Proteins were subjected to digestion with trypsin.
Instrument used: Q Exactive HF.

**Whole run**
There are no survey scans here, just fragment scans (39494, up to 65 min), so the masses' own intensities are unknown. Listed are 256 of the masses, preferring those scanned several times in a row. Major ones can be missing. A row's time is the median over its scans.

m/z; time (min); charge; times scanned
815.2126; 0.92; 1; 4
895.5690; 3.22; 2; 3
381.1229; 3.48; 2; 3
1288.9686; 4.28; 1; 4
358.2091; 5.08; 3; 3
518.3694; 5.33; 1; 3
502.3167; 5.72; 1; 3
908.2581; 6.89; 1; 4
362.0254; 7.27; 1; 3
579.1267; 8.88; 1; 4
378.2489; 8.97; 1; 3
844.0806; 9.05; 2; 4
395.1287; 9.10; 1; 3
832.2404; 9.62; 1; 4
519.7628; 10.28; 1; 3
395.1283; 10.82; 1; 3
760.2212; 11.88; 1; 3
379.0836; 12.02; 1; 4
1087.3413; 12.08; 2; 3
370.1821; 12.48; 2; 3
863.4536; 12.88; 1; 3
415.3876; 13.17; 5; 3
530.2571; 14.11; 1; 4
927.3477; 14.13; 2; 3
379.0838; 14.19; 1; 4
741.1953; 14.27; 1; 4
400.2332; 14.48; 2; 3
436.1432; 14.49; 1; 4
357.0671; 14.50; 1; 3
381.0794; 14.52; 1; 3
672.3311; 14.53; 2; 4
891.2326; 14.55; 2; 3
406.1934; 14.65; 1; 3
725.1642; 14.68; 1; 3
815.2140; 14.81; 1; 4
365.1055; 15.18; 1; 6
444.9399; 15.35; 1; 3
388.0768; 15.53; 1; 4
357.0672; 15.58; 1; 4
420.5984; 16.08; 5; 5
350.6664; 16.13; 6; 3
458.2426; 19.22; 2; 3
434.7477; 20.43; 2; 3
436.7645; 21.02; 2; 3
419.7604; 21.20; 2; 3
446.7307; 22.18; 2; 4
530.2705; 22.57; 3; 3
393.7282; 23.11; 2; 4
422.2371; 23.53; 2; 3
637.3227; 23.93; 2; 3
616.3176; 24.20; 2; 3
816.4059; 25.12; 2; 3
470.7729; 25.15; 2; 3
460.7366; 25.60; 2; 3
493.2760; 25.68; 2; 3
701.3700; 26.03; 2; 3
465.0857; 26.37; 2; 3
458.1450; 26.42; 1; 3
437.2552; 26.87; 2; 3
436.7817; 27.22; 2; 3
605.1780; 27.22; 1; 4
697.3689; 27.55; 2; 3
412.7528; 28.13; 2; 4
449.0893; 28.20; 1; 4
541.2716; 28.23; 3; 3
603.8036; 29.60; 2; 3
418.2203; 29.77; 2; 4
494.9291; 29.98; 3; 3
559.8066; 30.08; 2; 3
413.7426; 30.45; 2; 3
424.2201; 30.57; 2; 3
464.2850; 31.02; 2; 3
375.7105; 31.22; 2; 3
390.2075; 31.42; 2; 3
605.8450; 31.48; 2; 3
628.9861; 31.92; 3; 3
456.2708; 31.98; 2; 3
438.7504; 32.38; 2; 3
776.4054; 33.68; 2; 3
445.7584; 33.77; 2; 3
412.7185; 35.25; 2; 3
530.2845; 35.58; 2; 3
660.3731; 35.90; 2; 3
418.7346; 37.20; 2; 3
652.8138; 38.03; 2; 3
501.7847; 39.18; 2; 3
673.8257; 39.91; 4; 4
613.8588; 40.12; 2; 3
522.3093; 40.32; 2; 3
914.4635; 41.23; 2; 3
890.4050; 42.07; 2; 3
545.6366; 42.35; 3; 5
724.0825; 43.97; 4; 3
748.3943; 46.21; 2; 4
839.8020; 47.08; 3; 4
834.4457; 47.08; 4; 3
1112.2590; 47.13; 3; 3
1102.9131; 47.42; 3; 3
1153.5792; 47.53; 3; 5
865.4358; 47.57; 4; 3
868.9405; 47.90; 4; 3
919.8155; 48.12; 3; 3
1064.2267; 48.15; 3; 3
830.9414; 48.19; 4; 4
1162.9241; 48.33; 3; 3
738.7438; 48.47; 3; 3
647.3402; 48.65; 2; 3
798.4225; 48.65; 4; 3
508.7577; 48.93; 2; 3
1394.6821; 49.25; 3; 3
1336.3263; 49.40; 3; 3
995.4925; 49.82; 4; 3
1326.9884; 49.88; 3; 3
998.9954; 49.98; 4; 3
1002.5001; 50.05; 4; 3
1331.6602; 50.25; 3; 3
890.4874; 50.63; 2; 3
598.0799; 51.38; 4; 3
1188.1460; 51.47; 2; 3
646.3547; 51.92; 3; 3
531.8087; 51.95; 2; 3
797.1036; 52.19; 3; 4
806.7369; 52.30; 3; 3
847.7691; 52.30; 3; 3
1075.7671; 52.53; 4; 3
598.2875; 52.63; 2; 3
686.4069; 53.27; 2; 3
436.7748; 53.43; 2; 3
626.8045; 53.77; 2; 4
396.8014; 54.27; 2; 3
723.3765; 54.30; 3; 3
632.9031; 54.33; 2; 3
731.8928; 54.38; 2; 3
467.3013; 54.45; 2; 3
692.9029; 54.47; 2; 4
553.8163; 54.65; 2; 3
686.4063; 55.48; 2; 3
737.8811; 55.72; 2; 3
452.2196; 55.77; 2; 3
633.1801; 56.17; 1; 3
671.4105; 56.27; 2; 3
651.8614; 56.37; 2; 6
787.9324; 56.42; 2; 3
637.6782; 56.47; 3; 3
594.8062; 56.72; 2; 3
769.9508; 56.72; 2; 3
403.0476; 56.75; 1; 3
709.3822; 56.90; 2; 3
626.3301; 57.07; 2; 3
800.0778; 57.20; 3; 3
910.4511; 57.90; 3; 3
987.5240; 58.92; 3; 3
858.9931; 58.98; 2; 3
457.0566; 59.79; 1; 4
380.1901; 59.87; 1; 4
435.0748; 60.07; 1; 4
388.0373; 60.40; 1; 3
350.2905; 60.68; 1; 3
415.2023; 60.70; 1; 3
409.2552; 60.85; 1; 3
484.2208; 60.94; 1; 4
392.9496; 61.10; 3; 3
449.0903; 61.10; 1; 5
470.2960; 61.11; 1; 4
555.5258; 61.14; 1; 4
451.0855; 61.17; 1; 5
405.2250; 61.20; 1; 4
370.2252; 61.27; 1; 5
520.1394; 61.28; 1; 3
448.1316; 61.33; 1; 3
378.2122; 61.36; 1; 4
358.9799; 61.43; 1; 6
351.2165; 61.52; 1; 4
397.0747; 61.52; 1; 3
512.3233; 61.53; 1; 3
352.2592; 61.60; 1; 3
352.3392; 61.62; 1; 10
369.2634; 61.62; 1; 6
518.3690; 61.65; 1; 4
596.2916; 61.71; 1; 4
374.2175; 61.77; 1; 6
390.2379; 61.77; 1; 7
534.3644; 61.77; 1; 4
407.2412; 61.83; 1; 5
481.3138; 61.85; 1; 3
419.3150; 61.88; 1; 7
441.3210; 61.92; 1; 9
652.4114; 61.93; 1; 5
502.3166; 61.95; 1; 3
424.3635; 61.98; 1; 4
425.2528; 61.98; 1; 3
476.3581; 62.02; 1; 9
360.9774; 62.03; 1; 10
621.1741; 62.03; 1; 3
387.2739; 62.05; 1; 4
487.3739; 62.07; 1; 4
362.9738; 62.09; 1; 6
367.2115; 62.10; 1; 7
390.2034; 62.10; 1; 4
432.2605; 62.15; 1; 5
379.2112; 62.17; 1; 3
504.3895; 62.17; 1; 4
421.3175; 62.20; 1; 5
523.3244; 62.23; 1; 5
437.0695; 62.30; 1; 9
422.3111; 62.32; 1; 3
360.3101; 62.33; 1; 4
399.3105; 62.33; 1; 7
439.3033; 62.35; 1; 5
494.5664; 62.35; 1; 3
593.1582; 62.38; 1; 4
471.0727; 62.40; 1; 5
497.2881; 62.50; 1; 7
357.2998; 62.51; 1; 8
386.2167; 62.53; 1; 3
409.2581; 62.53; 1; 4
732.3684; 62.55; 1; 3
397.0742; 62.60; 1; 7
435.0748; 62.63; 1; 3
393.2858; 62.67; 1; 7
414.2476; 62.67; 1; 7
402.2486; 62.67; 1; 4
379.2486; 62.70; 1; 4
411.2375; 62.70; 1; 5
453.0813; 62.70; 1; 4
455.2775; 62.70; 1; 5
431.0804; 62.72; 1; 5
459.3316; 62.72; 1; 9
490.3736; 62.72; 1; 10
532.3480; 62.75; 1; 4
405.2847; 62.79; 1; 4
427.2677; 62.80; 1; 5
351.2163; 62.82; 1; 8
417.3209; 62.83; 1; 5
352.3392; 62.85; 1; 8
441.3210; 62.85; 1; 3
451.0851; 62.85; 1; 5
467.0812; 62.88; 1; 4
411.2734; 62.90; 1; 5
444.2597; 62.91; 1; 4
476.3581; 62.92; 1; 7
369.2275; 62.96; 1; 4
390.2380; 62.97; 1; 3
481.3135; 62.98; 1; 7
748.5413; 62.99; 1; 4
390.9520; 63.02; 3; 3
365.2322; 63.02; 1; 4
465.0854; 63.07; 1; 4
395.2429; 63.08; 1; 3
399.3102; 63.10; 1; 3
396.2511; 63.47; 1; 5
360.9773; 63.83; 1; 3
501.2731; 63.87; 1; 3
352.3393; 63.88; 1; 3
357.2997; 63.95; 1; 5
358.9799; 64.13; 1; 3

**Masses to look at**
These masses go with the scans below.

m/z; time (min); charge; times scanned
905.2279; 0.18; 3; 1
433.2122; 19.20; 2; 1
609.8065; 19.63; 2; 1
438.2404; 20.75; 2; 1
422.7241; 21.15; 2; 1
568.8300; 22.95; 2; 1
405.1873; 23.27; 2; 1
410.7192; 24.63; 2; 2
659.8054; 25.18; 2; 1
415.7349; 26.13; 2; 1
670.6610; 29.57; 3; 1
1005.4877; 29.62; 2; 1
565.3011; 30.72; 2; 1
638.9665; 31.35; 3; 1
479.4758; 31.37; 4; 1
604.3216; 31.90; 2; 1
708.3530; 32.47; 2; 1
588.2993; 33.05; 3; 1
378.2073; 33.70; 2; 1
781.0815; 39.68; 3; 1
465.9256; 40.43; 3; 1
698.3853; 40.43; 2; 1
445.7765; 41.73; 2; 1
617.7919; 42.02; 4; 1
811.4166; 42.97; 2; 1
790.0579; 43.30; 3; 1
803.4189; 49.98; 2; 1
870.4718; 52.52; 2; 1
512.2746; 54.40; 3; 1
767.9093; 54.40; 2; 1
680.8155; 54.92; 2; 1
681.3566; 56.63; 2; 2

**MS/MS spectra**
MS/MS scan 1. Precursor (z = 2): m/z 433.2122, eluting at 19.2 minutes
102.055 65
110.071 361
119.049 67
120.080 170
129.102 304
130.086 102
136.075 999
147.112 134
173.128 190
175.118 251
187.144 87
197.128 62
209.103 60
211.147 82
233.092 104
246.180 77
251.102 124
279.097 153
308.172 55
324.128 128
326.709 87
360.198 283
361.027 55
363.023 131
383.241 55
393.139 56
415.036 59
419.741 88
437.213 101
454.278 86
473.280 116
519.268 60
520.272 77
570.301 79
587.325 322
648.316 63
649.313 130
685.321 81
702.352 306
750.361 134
Match: YDNIGQR
Confidence: confident, 99%
Fragment annotation: 136.08 Imm-Y | 175.12 y1 | 251.10 a2 | 279.10 b2 | 360.20 y3 | 393.14 b3 | 473.28 y4 | 570.30 y5-NH3 | 587.33 y5 | 685.32 y6-NH3 | 702.35 y6

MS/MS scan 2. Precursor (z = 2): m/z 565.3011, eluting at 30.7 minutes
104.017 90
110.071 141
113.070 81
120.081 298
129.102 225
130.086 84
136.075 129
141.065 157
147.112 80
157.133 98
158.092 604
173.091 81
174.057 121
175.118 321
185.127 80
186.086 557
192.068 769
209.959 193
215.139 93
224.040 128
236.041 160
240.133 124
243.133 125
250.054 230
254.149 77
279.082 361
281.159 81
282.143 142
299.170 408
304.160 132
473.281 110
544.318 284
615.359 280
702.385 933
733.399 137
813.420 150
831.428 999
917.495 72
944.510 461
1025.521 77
Match: NALESAALNAR
Confidence: confident, 99%
Fragment annotation: 157.13 internal-AL-CO | 158.09 a2 | 175.12 y1 | 185.13 internal-AL | 186.09 b2 | 215.14 internal-LE-CO | 243.13 internal-LE | 281.16 b3-H2O | 282.14 b3-NH3 | 299.17 b3 | 473.28 y4 | 544.32 y5 | 615.36 y6 | 702.39 y7 | 813.42 y8-H2O | 831.43 y8 | 944.51 y9

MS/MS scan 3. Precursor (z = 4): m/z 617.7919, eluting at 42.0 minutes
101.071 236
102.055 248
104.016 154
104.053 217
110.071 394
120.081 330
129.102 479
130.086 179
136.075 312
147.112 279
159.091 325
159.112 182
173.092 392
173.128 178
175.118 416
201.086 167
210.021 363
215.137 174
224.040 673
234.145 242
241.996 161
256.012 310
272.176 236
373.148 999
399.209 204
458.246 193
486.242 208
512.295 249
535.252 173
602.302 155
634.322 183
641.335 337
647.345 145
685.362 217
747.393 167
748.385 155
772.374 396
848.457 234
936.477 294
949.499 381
Match: AEQELC[+71.0371]NWHGLGTSVMEISHR
Confidence: fairly confident, 90%
Fragment annotation: 101.07 Imm-Q | 102.06 Imm-E | 104.05 Imm-M | 110.07 Imm-H | 159.09 Imm-W | 173.09 a2 | 175.12 y1 | 201.09 b2 | 399.21 y3 | 512.30 y4 | 641.34 y5 | 772.37 y6

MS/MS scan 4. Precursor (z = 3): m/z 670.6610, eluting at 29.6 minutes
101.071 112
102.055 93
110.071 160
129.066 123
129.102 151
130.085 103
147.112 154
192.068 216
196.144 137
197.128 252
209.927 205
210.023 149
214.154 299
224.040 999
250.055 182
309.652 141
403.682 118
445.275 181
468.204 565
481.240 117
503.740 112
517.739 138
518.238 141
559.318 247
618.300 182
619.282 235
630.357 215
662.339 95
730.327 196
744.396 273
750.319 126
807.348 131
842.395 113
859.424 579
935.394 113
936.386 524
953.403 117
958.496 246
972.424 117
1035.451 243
Match: QIEQHMGEVVDNANGQLK
Confidence: fairly confident, 90%
Fragment annotation: 101.07 a1 | 102.06 Imm-E | 110.07 Imm-H | 129.10 y1-H2O | 130.09 y1-NH3 | 147.11 y1 | 214.15 a2 | 309.65 b5-H2O++ | 403.68 b7-H2O++ | 445.28 y4 | 468.20 b8-H2O++ | 481.24 b4-H2O | 517.74 b9-H2O++ | 518.24 b9-H2O++ isotope | 559.32 y5 | 618.30 b5-H2O | 619.28 b5-NH3 | 630.36 y6 | 744.40 y7 | 750.32 b6-NH3 | 807.35 b7-NH3 | 842.40 y8-NH3 | 859.42 y8 | 935.39 b8-H2O | 936.39 b8-NH3 | 953.40 b8 | 958.50 y9 | 1035.45 b9-NH3

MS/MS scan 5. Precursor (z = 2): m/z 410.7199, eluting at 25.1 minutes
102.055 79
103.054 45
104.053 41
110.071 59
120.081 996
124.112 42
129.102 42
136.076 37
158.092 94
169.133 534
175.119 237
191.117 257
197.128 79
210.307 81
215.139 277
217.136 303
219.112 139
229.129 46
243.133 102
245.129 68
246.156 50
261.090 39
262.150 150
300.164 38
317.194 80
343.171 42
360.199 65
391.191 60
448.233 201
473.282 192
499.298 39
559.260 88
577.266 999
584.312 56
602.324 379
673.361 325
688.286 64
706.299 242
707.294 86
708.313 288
Match: FAELNAR
Confidence: confident, 99%
Fragment annotation: 102.06 Imm-E | 120.08 Imm-F | 158.09 y1-NH3 | 175.12 y1 | 191.12 a2 | 215.14 internal-EL-CO | 219.11 b2 | 229.13 y2-NH3 | 243.13 internal-EL | 246.16 y2 | 343.17 y3-NH3 | 360.20 y3 | 473.28 y4 | 584.31 y5-H2O | 602.32 y5 | 673.36 y6

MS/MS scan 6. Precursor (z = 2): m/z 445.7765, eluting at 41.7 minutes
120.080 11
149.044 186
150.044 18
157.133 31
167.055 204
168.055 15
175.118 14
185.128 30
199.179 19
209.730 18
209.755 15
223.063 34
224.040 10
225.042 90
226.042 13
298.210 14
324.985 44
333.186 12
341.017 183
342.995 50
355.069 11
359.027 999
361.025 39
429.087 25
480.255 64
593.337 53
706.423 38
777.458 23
Match: LAIIFASR
Confidence: fairly confident, 90%
Fragment annotation: 120.08 Imm-F | 157.13 a2 | 175.12 y1 | 185.13 b2 | 298.21 b3 | 333.19 y3 | 480.26 y4 | 593.34 y5 | 706.42 y6 | 777.46 y7

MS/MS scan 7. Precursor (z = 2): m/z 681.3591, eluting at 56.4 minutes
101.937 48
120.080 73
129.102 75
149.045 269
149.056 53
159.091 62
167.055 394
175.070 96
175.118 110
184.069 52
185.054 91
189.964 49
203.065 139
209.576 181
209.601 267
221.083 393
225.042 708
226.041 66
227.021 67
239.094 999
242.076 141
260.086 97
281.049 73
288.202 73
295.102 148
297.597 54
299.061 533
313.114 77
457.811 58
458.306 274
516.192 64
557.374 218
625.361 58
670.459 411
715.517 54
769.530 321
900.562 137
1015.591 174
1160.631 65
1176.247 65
Match: DSGSDMVLVGLLR
Confidence: confident, 99%
Fragment annotation: 175.07 a2 | 175.12 y1 | 185.05 b2-H2O | 203.07 b2 | 242.08 b3-H2O | 260.09 b3 | 288.20 y2 | 458.31 y4 | 557.37 y5 | 670.46 y6 | 769.53 y7 | 900.56 y8 | 1015.59 y9

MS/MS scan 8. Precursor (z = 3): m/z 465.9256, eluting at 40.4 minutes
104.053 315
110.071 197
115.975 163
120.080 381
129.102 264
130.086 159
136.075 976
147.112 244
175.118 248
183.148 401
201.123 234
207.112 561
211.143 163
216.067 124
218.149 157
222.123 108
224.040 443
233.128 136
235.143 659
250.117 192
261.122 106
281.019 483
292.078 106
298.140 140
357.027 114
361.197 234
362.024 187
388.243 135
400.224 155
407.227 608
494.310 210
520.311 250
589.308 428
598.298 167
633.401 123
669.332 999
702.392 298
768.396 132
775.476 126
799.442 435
Match: SFDLSAPIAPLHK
Confidence: fairly confident, 90%
Fragment annotation: 110.07 Imm-H | 120.08 Imm-F | 129.10 y1-H2O | 130.09 y1-NH3 | 147.11 y1 | 207.11 a2 | 388.24 y7++ | 494.31 y4 | 775.48 y7

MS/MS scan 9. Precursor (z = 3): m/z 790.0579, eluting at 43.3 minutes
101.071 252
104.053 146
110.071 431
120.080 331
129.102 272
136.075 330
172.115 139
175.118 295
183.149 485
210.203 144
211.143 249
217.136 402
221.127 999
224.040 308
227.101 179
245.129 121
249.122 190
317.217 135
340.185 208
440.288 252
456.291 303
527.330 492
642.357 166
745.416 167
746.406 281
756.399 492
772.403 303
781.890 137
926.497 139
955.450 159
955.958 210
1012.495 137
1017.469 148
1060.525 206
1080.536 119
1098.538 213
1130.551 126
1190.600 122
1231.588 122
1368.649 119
Match: TFPLEQAAAAHTLMESSEHIGK
Confidence: fairly confident, 90%
Fragment annotation: 101.07 Imm-Q | 104.05 Imm-M | 110.07 Imm-H | 120.08 Imm-F | 129.10 y1-H2O | 221.13 a2 | 249.12 b2 | 317.22 y3 | 340.19 internal-PLE | 955.45 y18++ | 955.96 y18++ isotope | 1017.47 y9 | 1060.53 y20++ | 1130.55 y10 | 1231.59 y11 | 1368.65 y12

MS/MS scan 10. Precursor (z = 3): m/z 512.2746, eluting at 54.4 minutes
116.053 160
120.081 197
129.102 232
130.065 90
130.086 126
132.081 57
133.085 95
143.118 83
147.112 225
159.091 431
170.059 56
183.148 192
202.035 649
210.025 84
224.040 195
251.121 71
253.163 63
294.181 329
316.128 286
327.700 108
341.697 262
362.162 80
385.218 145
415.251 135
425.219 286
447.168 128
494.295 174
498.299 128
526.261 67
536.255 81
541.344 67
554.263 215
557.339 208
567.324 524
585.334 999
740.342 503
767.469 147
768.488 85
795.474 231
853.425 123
Match: LRDLSPLWEMFK
Confidence: confident, 99%
Fragment annotation: 120.08 Imm-F | 129.10 y1-H2O | 130.09 y1-NH3 | 147.11 y1 | 159.09 Imm-W | 253.16 b2-NH3 | 294.18 y2 | 316.13 internal-WE | 341.70 b6++ | 362.16 y5-NH3++ | 385.22 b3 | 425.22 y3 | 447.17 internal-WEM | 498.30 b4 | 526.26 internal-PLWE | 536.26 y4-H2O | 554.26 y4 | 557.34 a5 | 567.32 b5-H2O | 585.33 b5 | 740.34 y5 | 795.47 b7 | 853.43 y6

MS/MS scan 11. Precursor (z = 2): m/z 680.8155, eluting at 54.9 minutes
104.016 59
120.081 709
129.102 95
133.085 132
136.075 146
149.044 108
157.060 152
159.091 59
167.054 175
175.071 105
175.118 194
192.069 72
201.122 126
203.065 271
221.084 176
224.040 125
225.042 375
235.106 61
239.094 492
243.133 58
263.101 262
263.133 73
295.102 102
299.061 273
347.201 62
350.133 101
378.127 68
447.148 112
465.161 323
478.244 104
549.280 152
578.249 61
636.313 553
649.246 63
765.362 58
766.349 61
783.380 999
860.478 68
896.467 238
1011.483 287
Match: SDFDIFAAM[Oxidation]ATR
Confidence: confident, 99%
Fragment annotation: 120.08 Imm-F | 175.07 a2 | 175.12 y1 | 203.07 b2 | 235.11 internal-DF-CO | 263.10 internal-DF | 347.20 y3 | 350.13 b3 | 378.13 internal-DFD | 447.15 b4-H2O | 465.16 b4 | 578.25 b5 | 636.31 y6 | 765.36 y7-H2O | 766.35 y7-NH3 | 783.38 y7 | 896.47 y8 | 1011.48 y9

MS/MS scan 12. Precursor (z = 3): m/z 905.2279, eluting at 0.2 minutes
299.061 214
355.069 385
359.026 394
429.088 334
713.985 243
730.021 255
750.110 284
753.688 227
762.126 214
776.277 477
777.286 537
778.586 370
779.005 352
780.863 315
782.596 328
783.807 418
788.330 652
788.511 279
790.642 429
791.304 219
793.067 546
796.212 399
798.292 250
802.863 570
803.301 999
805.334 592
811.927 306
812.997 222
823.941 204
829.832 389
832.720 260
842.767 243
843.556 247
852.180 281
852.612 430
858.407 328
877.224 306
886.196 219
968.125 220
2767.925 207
Match: unidentified

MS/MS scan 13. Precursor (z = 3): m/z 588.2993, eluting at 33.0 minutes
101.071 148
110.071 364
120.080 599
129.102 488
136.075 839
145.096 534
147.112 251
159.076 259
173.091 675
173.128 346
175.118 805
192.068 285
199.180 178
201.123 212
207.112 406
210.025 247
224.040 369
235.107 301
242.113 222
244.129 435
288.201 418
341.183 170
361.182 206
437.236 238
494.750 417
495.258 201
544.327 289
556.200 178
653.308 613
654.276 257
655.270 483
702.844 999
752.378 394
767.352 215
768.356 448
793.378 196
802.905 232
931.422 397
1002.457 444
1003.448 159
Match: TGTVVTTDDRNWELR
Confidence: fairly confident, 90%
Fragment annotation: 159.08 b2 | 175.12 y1 | 242.11 b3-H2O | 288.20 y2 | 341.18 b4-H2O | 437.24 y6++ | 494.75 y7++ | 653.31 y10++ | 702.84 y11++ | 752.38 y12++ | 802.91 y13++

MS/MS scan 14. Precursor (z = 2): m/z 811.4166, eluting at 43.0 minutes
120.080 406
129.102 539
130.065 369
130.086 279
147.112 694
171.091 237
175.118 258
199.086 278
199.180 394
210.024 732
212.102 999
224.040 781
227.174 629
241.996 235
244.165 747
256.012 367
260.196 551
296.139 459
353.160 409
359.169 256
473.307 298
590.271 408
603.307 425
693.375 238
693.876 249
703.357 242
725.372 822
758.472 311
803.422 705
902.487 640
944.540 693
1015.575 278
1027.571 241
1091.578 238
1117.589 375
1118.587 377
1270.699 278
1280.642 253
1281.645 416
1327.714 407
Match: ATPNFM[Oxidation]GESVVNVLK
Confidence: confident, 99%
Fragment annotation: 120.08 Imm-F | 129.10 y1-H2O | 130.09 y1-NH3 | 147.11 y1 | 260.20 y2 | 359.17 internal-PNF | 473.31 y4 | 693.38 y13-CH4SO++ | 693.88 y13-CH4SO++ isotope | 725.37 y13++ | 758.47 y7 | 944.54 y9 | 1027.57 y10-CH4SO | 1091.58 y10

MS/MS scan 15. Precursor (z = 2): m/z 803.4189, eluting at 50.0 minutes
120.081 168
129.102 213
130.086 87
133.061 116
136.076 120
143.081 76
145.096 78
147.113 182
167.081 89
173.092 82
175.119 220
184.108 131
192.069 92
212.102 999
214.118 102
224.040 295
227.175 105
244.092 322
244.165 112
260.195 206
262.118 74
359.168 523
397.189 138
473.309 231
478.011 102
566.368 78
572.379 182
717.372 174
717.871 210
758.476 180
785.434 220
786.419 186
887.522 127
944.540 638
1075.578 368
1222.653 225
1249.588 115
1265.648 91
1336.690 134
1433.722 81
Against scan 14, the neutral mass is about 16.00 Da lighter. Shared peaks include that scan's y1, y2, y4, y7 and y9. Moved by the same mass, divided by the ion's charge: scan 14's y10 to 1075.58, y13++ to 717.37.
Match: ATPNFMGESVVNVLK
Confidence: confident, 99%
Fragment annotation: 120.08 Imm-F | 129.10 y1-H2O | 130.09 y1-NH3 | 145.10 a2 | 147.11 y1 | 173.09 b2 | 260.20 y2 | 359.17 internal-PNF | 473.31 y4 | 572.38 y5 | 717.37 y13++ | 717.87 y13++ isotope | 758.48 y7 | 887.52 y8 | 944.54 y9 | 1075.58 y10 | 1222.65 y11 | 1336.69 y12

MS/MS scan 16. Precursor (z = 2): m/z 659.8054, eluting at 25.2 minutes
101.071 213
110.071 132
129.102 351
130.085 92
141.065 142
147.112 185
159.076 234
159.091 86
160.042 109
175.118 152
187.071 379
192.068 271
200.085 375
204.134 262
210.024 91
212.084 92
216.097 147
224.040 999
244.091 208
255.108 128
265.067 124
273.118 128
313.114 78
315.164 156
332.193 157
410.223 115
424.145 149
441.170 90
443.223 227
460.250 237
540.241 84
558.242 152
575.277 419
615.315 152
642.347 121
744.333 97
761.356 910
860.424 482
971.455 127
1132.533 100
Match: GEGSQVWDQQGK
Confidence: confident, 99%
Fragment annotation: 101.07 Imm-Q | 129.10 y1-H2O | 130.09 y1-NH3 | 147.11 y1 | 159.08 a2 | 159.09 Imm-W | 187.07 b2 | 204.13 y2 | 216.10 a3 | 244.09 b3 | 255.11 internal-GSQ-H2O | 273.12 internal-GSQ | 313.11 b4-H2O | 315.16 y3-NH3 | 332.19 y3 | 441.17 b5-H2O | 443.22 y4-NH3 | 460.25 y4 | 540.24 b6-H2O | 575.28 y5 | 744.33 b7 | 761.36 y6 | 860.42 y7 | 971.46 y8-NH3 | 1132.53 y10

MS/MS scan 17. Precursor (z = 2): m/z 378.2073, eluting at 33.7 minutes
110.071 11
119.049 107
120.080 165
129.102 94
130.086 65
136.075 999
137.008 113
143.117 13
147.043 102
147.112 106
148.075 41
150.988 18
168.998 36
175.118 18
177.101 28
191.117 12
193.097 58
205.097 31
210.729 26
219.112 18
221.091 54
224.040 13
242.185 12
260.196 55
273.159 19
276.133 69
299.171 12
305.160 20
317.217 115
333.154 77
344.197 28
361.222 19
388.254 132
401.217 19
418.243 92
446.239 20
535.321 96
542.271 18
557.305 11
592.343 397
Match: YGFAGLK
Confidence: confident, 99%
Fragment annotation: 120.08 Imm-F | 129.10 y1-H2O | 130.09 y1-NH3 | 136.08 Imm-Y | 147.11 y1 | 177.10 internal-GF-CO | 191.12 internal-FA-CO | 193.10 a2 | 205.10 internal-GF | 219.11 internal-FA | 221.09 b2 | 242.19 y2-H2O | 260.20 y2 | 276.13 internal-GFA | 317.22 y3 | 333.15 internal-GFAG | 388.25 y4 | 535.32 y5 | 592.34 y6

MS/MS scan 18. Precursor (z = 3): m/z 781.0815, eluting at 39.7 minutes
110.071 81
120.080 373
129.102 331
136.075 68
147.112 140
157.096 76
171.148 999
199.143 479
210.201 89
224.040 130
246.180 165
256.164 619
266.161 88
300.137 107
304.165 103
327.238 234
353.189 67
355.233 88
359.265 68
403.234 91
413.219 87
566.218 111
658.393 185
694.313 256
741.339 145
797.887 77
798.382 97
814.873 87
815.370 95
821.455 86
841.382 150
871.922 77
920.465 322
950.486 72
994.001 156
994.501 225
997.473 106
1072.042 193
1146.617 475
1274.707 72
Match: VVGVFPEDSHKPVEYPMAIVK
Confidence: confident, 99%
Fragment annotation: 110.07 Imm-H | 120.08 Imm-F | 129.10 y1-H2O | 136.08 Imm-Y | 147.11 y1 | 157.10 internal-VG | 171.15 a2 | 199.14 b2 | 246.18 y2 | 256.16 b3 | 266.16 internal-HK | 300.14 internal-PMA | 304.17 internal-GVF | 327.24 a4 | 353.19 internal-SHK | 355.23 b4 | 359.27 y3 | 403.23 internal-VGVF | 413.22 internal-PMAI | 566.22 internal-PEDSH | 658.39 y6 | 694.31 internal-PEDSHK | 821.46 y7 | 920.47 y16++ | 994.00 y17++ | 994.50 y17++ isotope | 1072.04 y19++ | 1146.62 y10 | 1274.71 y11

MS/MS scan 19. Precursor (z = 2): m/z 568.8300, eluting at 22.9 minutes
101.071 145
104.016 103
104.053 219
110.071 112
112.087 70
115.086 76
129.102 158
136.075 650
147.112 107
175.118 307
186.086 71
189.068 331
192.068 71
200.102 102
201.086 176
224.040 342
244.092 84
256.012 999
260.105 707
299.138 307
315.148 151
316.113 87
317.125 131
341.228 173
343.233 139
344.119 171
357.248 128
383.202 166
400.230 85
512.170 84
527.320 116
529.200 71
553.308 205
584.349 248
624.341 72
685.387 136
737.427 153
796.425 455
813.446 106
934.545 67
Match: IARPDALPGAR
Confidence: confident, 99%
Fragment annotation: 112.09 Imm-R-NH3 | 175.12 y1 | 341.23 b3 | 383.20 y4-NH3 | 400.23 y4 | 553.31 b5 | 584.35 y6 | 624.34 b6 | 737.43 b7 | 796.43 y8

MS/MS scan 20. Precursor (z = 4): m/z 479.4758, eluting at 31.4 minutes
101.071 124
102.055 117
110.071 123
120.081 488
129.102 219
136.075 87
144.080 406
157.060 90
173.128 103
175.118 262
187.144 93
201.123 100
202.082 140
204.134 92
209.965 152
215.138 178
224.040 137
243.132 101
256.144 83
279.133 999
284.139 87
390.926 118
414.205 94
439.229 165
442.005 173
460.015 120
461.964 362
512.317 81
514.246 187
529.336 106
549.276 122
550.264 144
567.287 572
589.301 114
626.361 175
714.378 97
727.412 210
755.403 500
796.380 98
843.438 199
Match: SNPWQQFAETHNKGDR
Confidence: fairly confident, 90%
Fragment annotation: 101.07 Imm-Q | 102.06 Imm-E | 110.07 Imm-H | 120.08 Imm-F | 175.12 y1 | 202.08 b2 | 414.21 y7++ | 514.25 y9++ | 589.30 y5

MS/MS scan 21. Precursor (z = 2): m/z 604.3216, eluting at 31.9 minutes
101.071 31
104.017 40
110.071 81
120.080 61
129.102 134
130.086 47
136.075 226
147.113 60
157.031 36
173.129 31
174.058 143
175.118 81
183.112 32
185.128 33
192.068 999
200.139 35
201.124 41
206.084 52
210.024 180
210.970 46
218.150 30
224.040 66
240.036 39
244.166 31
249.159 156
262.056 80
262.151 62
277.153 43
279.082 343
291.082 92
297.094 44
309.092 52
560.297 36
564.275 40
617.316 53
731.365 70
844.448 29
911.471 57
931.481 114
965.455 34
Match: IYSINGNLDAK
Confidence: confident, 98%
Fragment annotation: 129.10 y1-H2O | 130.09 y1-NH3 | 136.08 Imm-Y | 147.11 y1 | 200.14 y2-H2O | 201.12 y2-NH3 | 218.15 y2 | 249.16 a2 | 277.15 b2 | 560.30 y5 | 617.32 y6 | 731.37 y7 | 844.45 y8 | 931.48 y9

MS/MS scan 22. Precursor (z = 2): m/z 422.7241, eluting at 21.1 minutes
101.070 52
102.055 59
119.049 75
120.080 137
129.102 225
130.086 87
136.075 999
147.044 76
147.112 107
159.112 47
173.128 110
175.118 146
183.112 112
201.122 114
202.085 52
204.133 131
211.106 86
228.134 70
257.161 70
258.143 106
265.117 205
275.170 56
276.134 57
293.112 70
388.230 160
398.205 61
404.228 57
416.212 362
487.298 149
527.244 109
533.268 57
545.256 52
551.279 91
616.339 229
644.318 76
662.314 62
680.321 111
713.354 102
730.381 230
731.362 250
Match: ISVEPDGK
Confidence: confident, 99%
Fragment annotation: 102.06 Imm-E | 129.10 y1-H2O | 130.09 y1-NH3 | 147.11 y1 | 173.13 a2 | 183.11 b2-H2O | 201.12 b2 | 204.13 y2 | 398.21 y4-H2O | 416.21 y4 | 527.24 y5-H2O | 545.26 y5 | 644.32 y6 | 680.32 b7-H2O | 731.36 y7

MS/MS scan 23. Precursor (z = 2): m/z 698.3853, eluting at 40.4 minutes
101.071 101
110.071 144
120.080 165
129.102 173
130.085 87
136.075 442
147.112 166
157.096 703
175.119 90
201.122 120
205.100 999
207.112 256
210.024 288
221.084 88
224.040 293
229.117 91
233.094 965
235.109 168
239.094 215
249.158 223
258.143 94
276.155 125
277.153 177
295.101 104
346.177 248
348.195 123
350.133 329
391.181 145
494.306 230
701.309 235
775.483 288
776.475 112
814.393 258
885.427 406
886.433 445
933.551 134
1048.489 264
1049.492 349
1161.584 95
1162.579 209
Same neutral mass as scan 8, in a different charge state and at about the same time. Recurring here: that scan's y1, y4 and y7.
Match: SFDLSAPIAPLHK
Confidence: confident, 99%
Fragment annotation: 110.07 Imm-H | 120.08 Imm-F | 129.10 y1-H2O | 130.09 y1-NH3 | 147.11 y1 | 207.11 a2 | 235.11 b2 | 350.13 b3 | 494.31 y4 | 775.48 y7 | 933.55 y9

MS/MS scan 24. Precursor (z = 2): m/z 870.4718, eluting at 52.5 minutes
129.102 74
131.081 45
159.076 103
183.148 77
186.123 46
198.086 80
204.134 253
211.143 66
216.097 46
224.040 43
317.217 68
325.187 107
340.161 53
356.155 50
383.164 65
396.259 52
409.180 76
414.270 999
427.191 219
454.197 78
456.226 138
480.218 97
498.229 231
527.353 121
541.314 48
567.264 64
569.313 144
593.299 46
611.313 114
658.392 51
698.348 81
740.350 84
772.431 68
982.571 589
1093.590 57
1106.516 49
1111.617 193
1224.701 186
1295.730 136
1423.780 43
Match: GTGTGAALEPLNMLPIGK
Confidence: confident, 99%
Fragment annotation: 129.10 y1-H2O | 131.08 a2 | 159.08 b2 | 183.15 internal-PL-CO | 186.12 y2-H2O | 198.09 b3-H2O | 204.13 y2 | 211.14 internal-PL | 216.10 b3 | 317.22 y3 | 325.19 internal-PLN | 356.16 b5-H2O | 396.26 y4-H2O | 414.27 y4 | 427.19 b6-H2O | 456.23 internal-PLNM | 498.23 b7-H2O | 527.35 y5 | 569.31 internal-PLNML | 611.31 b8-H2O | 658.39 y6 | 740.35 b9-H2O | 772.43 y7 | 982.57 y9 | 1093.59 y10-H2O | 1111.62 y10 | 1224.70 y11 | 1295.73 y12 | 1423.78 y14

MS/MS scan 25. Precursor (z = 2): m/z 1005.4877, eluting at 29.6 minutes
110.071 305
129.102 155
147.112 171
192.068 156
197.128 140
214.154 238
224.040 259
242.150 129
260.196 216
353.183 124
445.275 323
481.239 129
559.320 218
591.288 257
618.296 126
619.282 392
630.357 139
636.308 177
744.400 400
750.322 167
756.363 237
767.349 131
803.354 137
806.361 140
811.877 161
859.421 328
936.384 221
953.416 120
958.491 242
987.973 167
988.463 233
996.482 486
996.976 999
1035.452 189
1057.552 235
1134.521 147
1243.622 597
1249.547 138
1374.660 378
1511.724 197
The same neutral mass as scan 4, at another charge and at about the same time. The peaks in common include scan 4's b8, y1, y4, y5, y6, y7, y8 and y9.
Match: QIEQHMGEVVDNANGQLK
Confidence: confident, 99%
Fragment annotation: 110.07 Imm-H | 129.10 y1-H2O | 147.11 y1 | 214.15 a2 | 242.15 b2 | 260.20 y2 | 353.18 b3-H2O | 445.28 y4 | 481.24 b4-H2O | 559.32 y5 | 618.30 b5-H2O | 619.28 b5-NH3 | 630.36 y6 | 636.31 b5 | 744.40 y7 | 750.32 b6-NH3 | 756.36 y14++ | 767.35 b6 | 803.35 b15-NH3++ | 806.36 b7-H2O | 859.42 y8 | 936.38 b8-NH3 | 953.42 b8 | 958.49 y9 | 996.48 parent-H2O++ | 996.98 parent-NH3++ | 1035.45 b9-NH3 | 1057.55 y10 | 1134.52 b10-NH3 | 1243.62 y12 | 1249.55 b11-NH3 | 1374.66 y13 | 1511.72 y14

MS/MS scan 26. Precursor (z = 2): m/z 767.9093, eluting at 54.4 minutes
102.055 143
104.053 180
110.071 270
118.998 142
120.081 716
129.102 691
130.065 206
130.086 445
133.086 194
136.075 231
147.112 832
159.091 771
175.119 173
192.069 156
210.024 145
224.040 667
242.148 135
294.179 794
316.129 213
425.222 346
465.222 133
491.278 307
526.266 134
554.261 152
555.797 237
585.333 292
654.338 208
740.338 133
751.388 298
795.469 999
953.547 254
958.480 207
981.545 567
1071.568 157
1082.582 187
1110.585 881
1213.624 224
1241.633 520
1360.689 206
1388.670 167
Same neutral mass as scan 10, at another charge and at about the same time. Recurring here: that scan's b5, b7, y1, y2, y3, y4 and y5.
Match: LRDLSPLWEMFK
Confidence: confident, 99%
Fragment annotation: 102.06 Imm-E | 104.05 Imm-M | 120.08 Imm-F | 129.10 y1-H2O | 130.09 y1-NH3 | 147.11 y1 | 159.09 Imm-W | 294.18 y2 | 316.13 internal-WE | 425.22 y3 | 491.28 b8++ | 526.27 internal-PLWE | 554.26 y4 | 555.80 b9++ | 585.33 b5 | 740.34 y5 | 795.47 b7 | 953.55 a8 | 981.55 b8 | 1110.59 b9 | 1241.63 b10

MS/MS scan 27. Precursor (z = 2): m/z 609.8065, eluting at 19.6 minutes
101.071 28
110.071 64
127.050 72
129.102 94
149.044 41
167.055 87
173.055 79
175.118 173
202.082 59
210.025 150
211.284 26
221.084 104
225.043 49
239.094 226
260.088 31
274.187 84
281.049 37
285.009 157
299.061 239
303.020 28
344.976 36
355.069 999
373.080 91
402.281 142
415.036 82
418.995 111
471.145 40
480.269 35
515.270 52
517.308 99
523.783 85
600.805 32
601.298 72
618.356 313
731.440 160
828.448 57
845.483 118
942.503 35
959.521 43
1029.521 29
Match: GDSNNLTDKVR
Confidence: confident, 99%
Fragment annotation: 173.06 b2 | 175.12 y1 | 260.09 b3 | 274.19 y2 | 402.28 y3 | 471.15 b5-NH3 | 480.27 y8++ | 515.27 y9-NH3++ | 517.31 y4 | 523.78 y9++ | 600.81 parent-H2O++ | 601.30 parent-NH3++ | 618.36 y5 | 731.44 y6 | 828.45 y7-NH3 | 845.48 y7 | 942.50 y8-NH3 | 959.52 y8

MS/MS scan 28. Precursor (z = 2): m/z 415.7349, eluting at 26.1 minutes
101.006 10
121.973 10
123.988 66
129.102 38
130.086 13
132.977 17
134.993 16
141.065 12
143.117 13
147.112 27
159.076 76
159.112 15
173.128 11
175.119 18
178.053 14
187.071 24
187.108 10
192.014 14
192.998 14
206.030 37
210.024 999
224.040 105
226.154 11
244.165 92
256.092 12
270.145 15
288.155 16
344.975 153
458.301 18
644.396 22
Match: DASVTIPK
Confidence: fairly confident, 90%
Fragment annotation: 129.10 y1-H2O | 130.09 y1-NH3 | 147.11 y1 | 159.08 a2 | 187.07 b2 | 226.15 y2-H2O | 244.17 y2 | 256.09 b3-H2O | 644.40 y6

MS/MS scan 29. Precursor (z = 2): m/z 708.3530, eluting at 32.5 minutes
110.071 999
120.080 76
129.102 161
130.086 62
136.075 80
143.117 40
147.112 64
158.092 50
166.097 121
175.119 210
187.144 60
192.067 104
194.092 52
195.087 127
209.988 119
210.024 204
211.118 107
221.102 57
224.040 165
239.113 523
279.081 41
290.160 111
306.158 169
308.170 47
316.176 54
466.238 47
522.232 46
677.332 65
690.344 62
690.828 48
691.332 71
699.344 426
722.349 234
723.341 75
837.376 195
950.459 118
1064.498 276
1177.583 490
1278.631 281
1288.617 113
Match: HTLNIDTVSEMR
Confidence: confident, 99%
Fragment annotation: 110.07 Imm-H | 158.09 y1-NH3 | 175.12 y1 | 211.12 a2 | 221.10 b2-H2O | 239.11 b2 | 306.16 y2 | 466.24 b4 | 522.23 y4 | 699.34 parent-H2O++ | 722.35 y6 | 837.38 y7 | 950.46 y8 | 1064.50 y9 | 1177.58 y10 | 1278.63 y11

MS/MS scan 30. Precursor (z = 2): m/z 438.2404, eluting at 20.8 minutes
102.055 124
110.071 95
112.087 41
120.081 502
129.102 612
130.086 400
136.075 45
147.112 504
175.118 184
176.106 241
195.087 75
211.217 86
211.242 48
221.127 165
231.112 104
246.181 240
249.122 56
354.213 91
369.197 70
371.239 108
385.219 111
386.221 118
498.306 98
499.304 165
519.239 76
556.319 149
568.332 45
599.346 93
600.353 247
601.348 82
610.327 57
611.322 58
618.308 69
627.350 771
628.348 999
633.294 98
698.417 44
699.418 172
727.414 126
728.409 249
Match: FTAGQPVR
Confidence: confident, 99%
Fragment annotation: 112.09 Imm-R-NH3 | 120.08 Imm-F | 175.12 y1 | 221.13 a2 | 231.11 b2-H2O | 249.12 b2 | 354.21 y3-NH3 | 371.24 y3 | 499.30 y4 | 556.32 y5 | 610.33 y6-NH3 | 627.35 y6 | 728.41 y7

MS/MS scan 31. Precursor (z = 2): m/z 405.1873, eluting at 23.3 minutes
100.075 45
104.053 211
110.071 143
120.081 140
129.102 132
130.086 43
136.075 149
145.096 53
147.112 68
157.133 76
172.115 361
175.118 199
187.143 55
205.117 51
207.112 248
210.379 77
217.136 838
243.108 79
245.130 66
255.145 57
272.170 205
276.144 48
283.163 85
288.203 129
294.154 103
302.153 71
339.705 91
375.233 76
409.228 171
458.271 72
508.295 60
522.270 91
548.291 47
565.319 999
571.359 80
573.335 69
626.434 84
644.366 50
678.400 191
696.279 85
Match: unassigned

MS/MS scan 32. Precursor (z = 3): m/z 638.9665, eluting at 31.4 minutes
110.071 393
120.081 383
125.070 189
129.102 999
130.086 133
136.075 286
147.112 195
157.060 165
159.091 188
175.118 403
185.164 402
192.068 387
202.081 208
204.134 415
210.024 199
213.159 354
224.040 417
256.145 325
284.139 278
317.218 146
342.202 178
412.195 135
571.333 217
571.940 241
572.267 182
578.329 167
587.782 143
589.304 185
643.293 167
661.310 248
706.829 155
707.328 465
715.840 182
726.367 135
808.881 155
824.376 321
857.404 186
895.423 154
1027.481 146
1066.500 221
The same neutral mass as scan 20, in a different charge state and at about the same time. Shared peaks include that scan's b2, y1 and y5.
Match: SNPWQQFAETHNKGDR
Confidence: confident, 99%
Fragment annotation: 110.07 Imm-H | 120.08 Imm-F | 159.09 Imm-W | 175.12 y1 | 202.08 b2 | 412.20 internal-PWQ | 571.94 y14+++ | 587.78 y10++ | 589.30 y5 | 643.29 y11-NH3++ | 706.83 y12-H2O++ | 707.33 y12-NH3++ | 715.84 y12++ | 726.37 y6 | 808.88 y13++ | 857.40 y14++ | 1027.48 y9
Likely co-fragmented peptide: IVEIYGPESSGK [z=2] - 147.11 y1 | 204.13 y2 | 213.16 b2 | 342.20 b3 | 661.31 y7 | 824.38 y8 | 1066.50 y10

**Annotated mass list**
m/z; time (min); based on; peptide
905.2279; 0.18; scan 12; unlabelled
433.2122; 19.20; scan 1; YDNIGQR
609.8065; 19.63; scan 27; GDSNNLTDKVR
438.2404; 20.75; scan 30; FTAGQPVR
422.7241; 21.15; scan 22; ISVEPDGK
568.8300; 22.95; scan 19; IARPDALPGAR
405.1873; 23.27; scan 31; unlabelled
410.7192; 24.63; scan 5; FAELNAR
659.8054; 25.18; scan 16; GEGSQVWDQQGK
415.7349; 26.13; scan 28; DASVTIPK
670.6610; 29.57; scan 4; QIEQHMGEVVDNANGQLK
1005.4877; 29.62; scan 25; QIEQHMGEVVDNANGQLK
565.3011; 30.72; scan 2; NALESAALNAR
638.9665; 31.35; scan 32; SNPWQQFAETHNKGDR
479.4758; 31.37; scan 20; SNPWQQFAETHNKGDR
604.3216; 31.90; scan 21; IYSINGNLDAK
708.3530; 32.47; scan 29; HTLNIDTVSEMR
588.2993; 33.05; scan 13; TGTVVTTDDRNWELR
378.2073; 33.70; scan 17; YGFAGLK
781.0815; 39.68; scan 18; VVGVFPEDSHKPVEYPMAIVK
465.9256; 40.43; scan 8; SFDLSAPIAPLHK
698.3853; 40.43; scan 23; SFDLSAPIAPLHK
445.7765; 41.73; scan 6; LAIIFASR
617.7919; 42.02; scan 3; AEQELC[+71.0371]NWHGLGTSVMEISHR
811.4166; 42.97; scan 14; ATPNFM[Oxidation]GESVVNVLK
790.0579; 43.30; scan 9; TFPLEQAAAAHTLMESSEHIGK
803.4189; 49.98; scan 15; ATPNFMGESVVNVLK
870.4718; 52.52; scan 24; GTGTGAALEPLNMLPIGK
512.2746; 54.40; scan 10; LRDLSPLWEMFK
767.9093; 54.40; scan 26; LRDLSPLWEMFK
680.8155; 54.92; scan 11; SDFDIFAAM[Oxidation]ATR
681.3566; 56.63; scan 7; DSGSDMVLVGLLR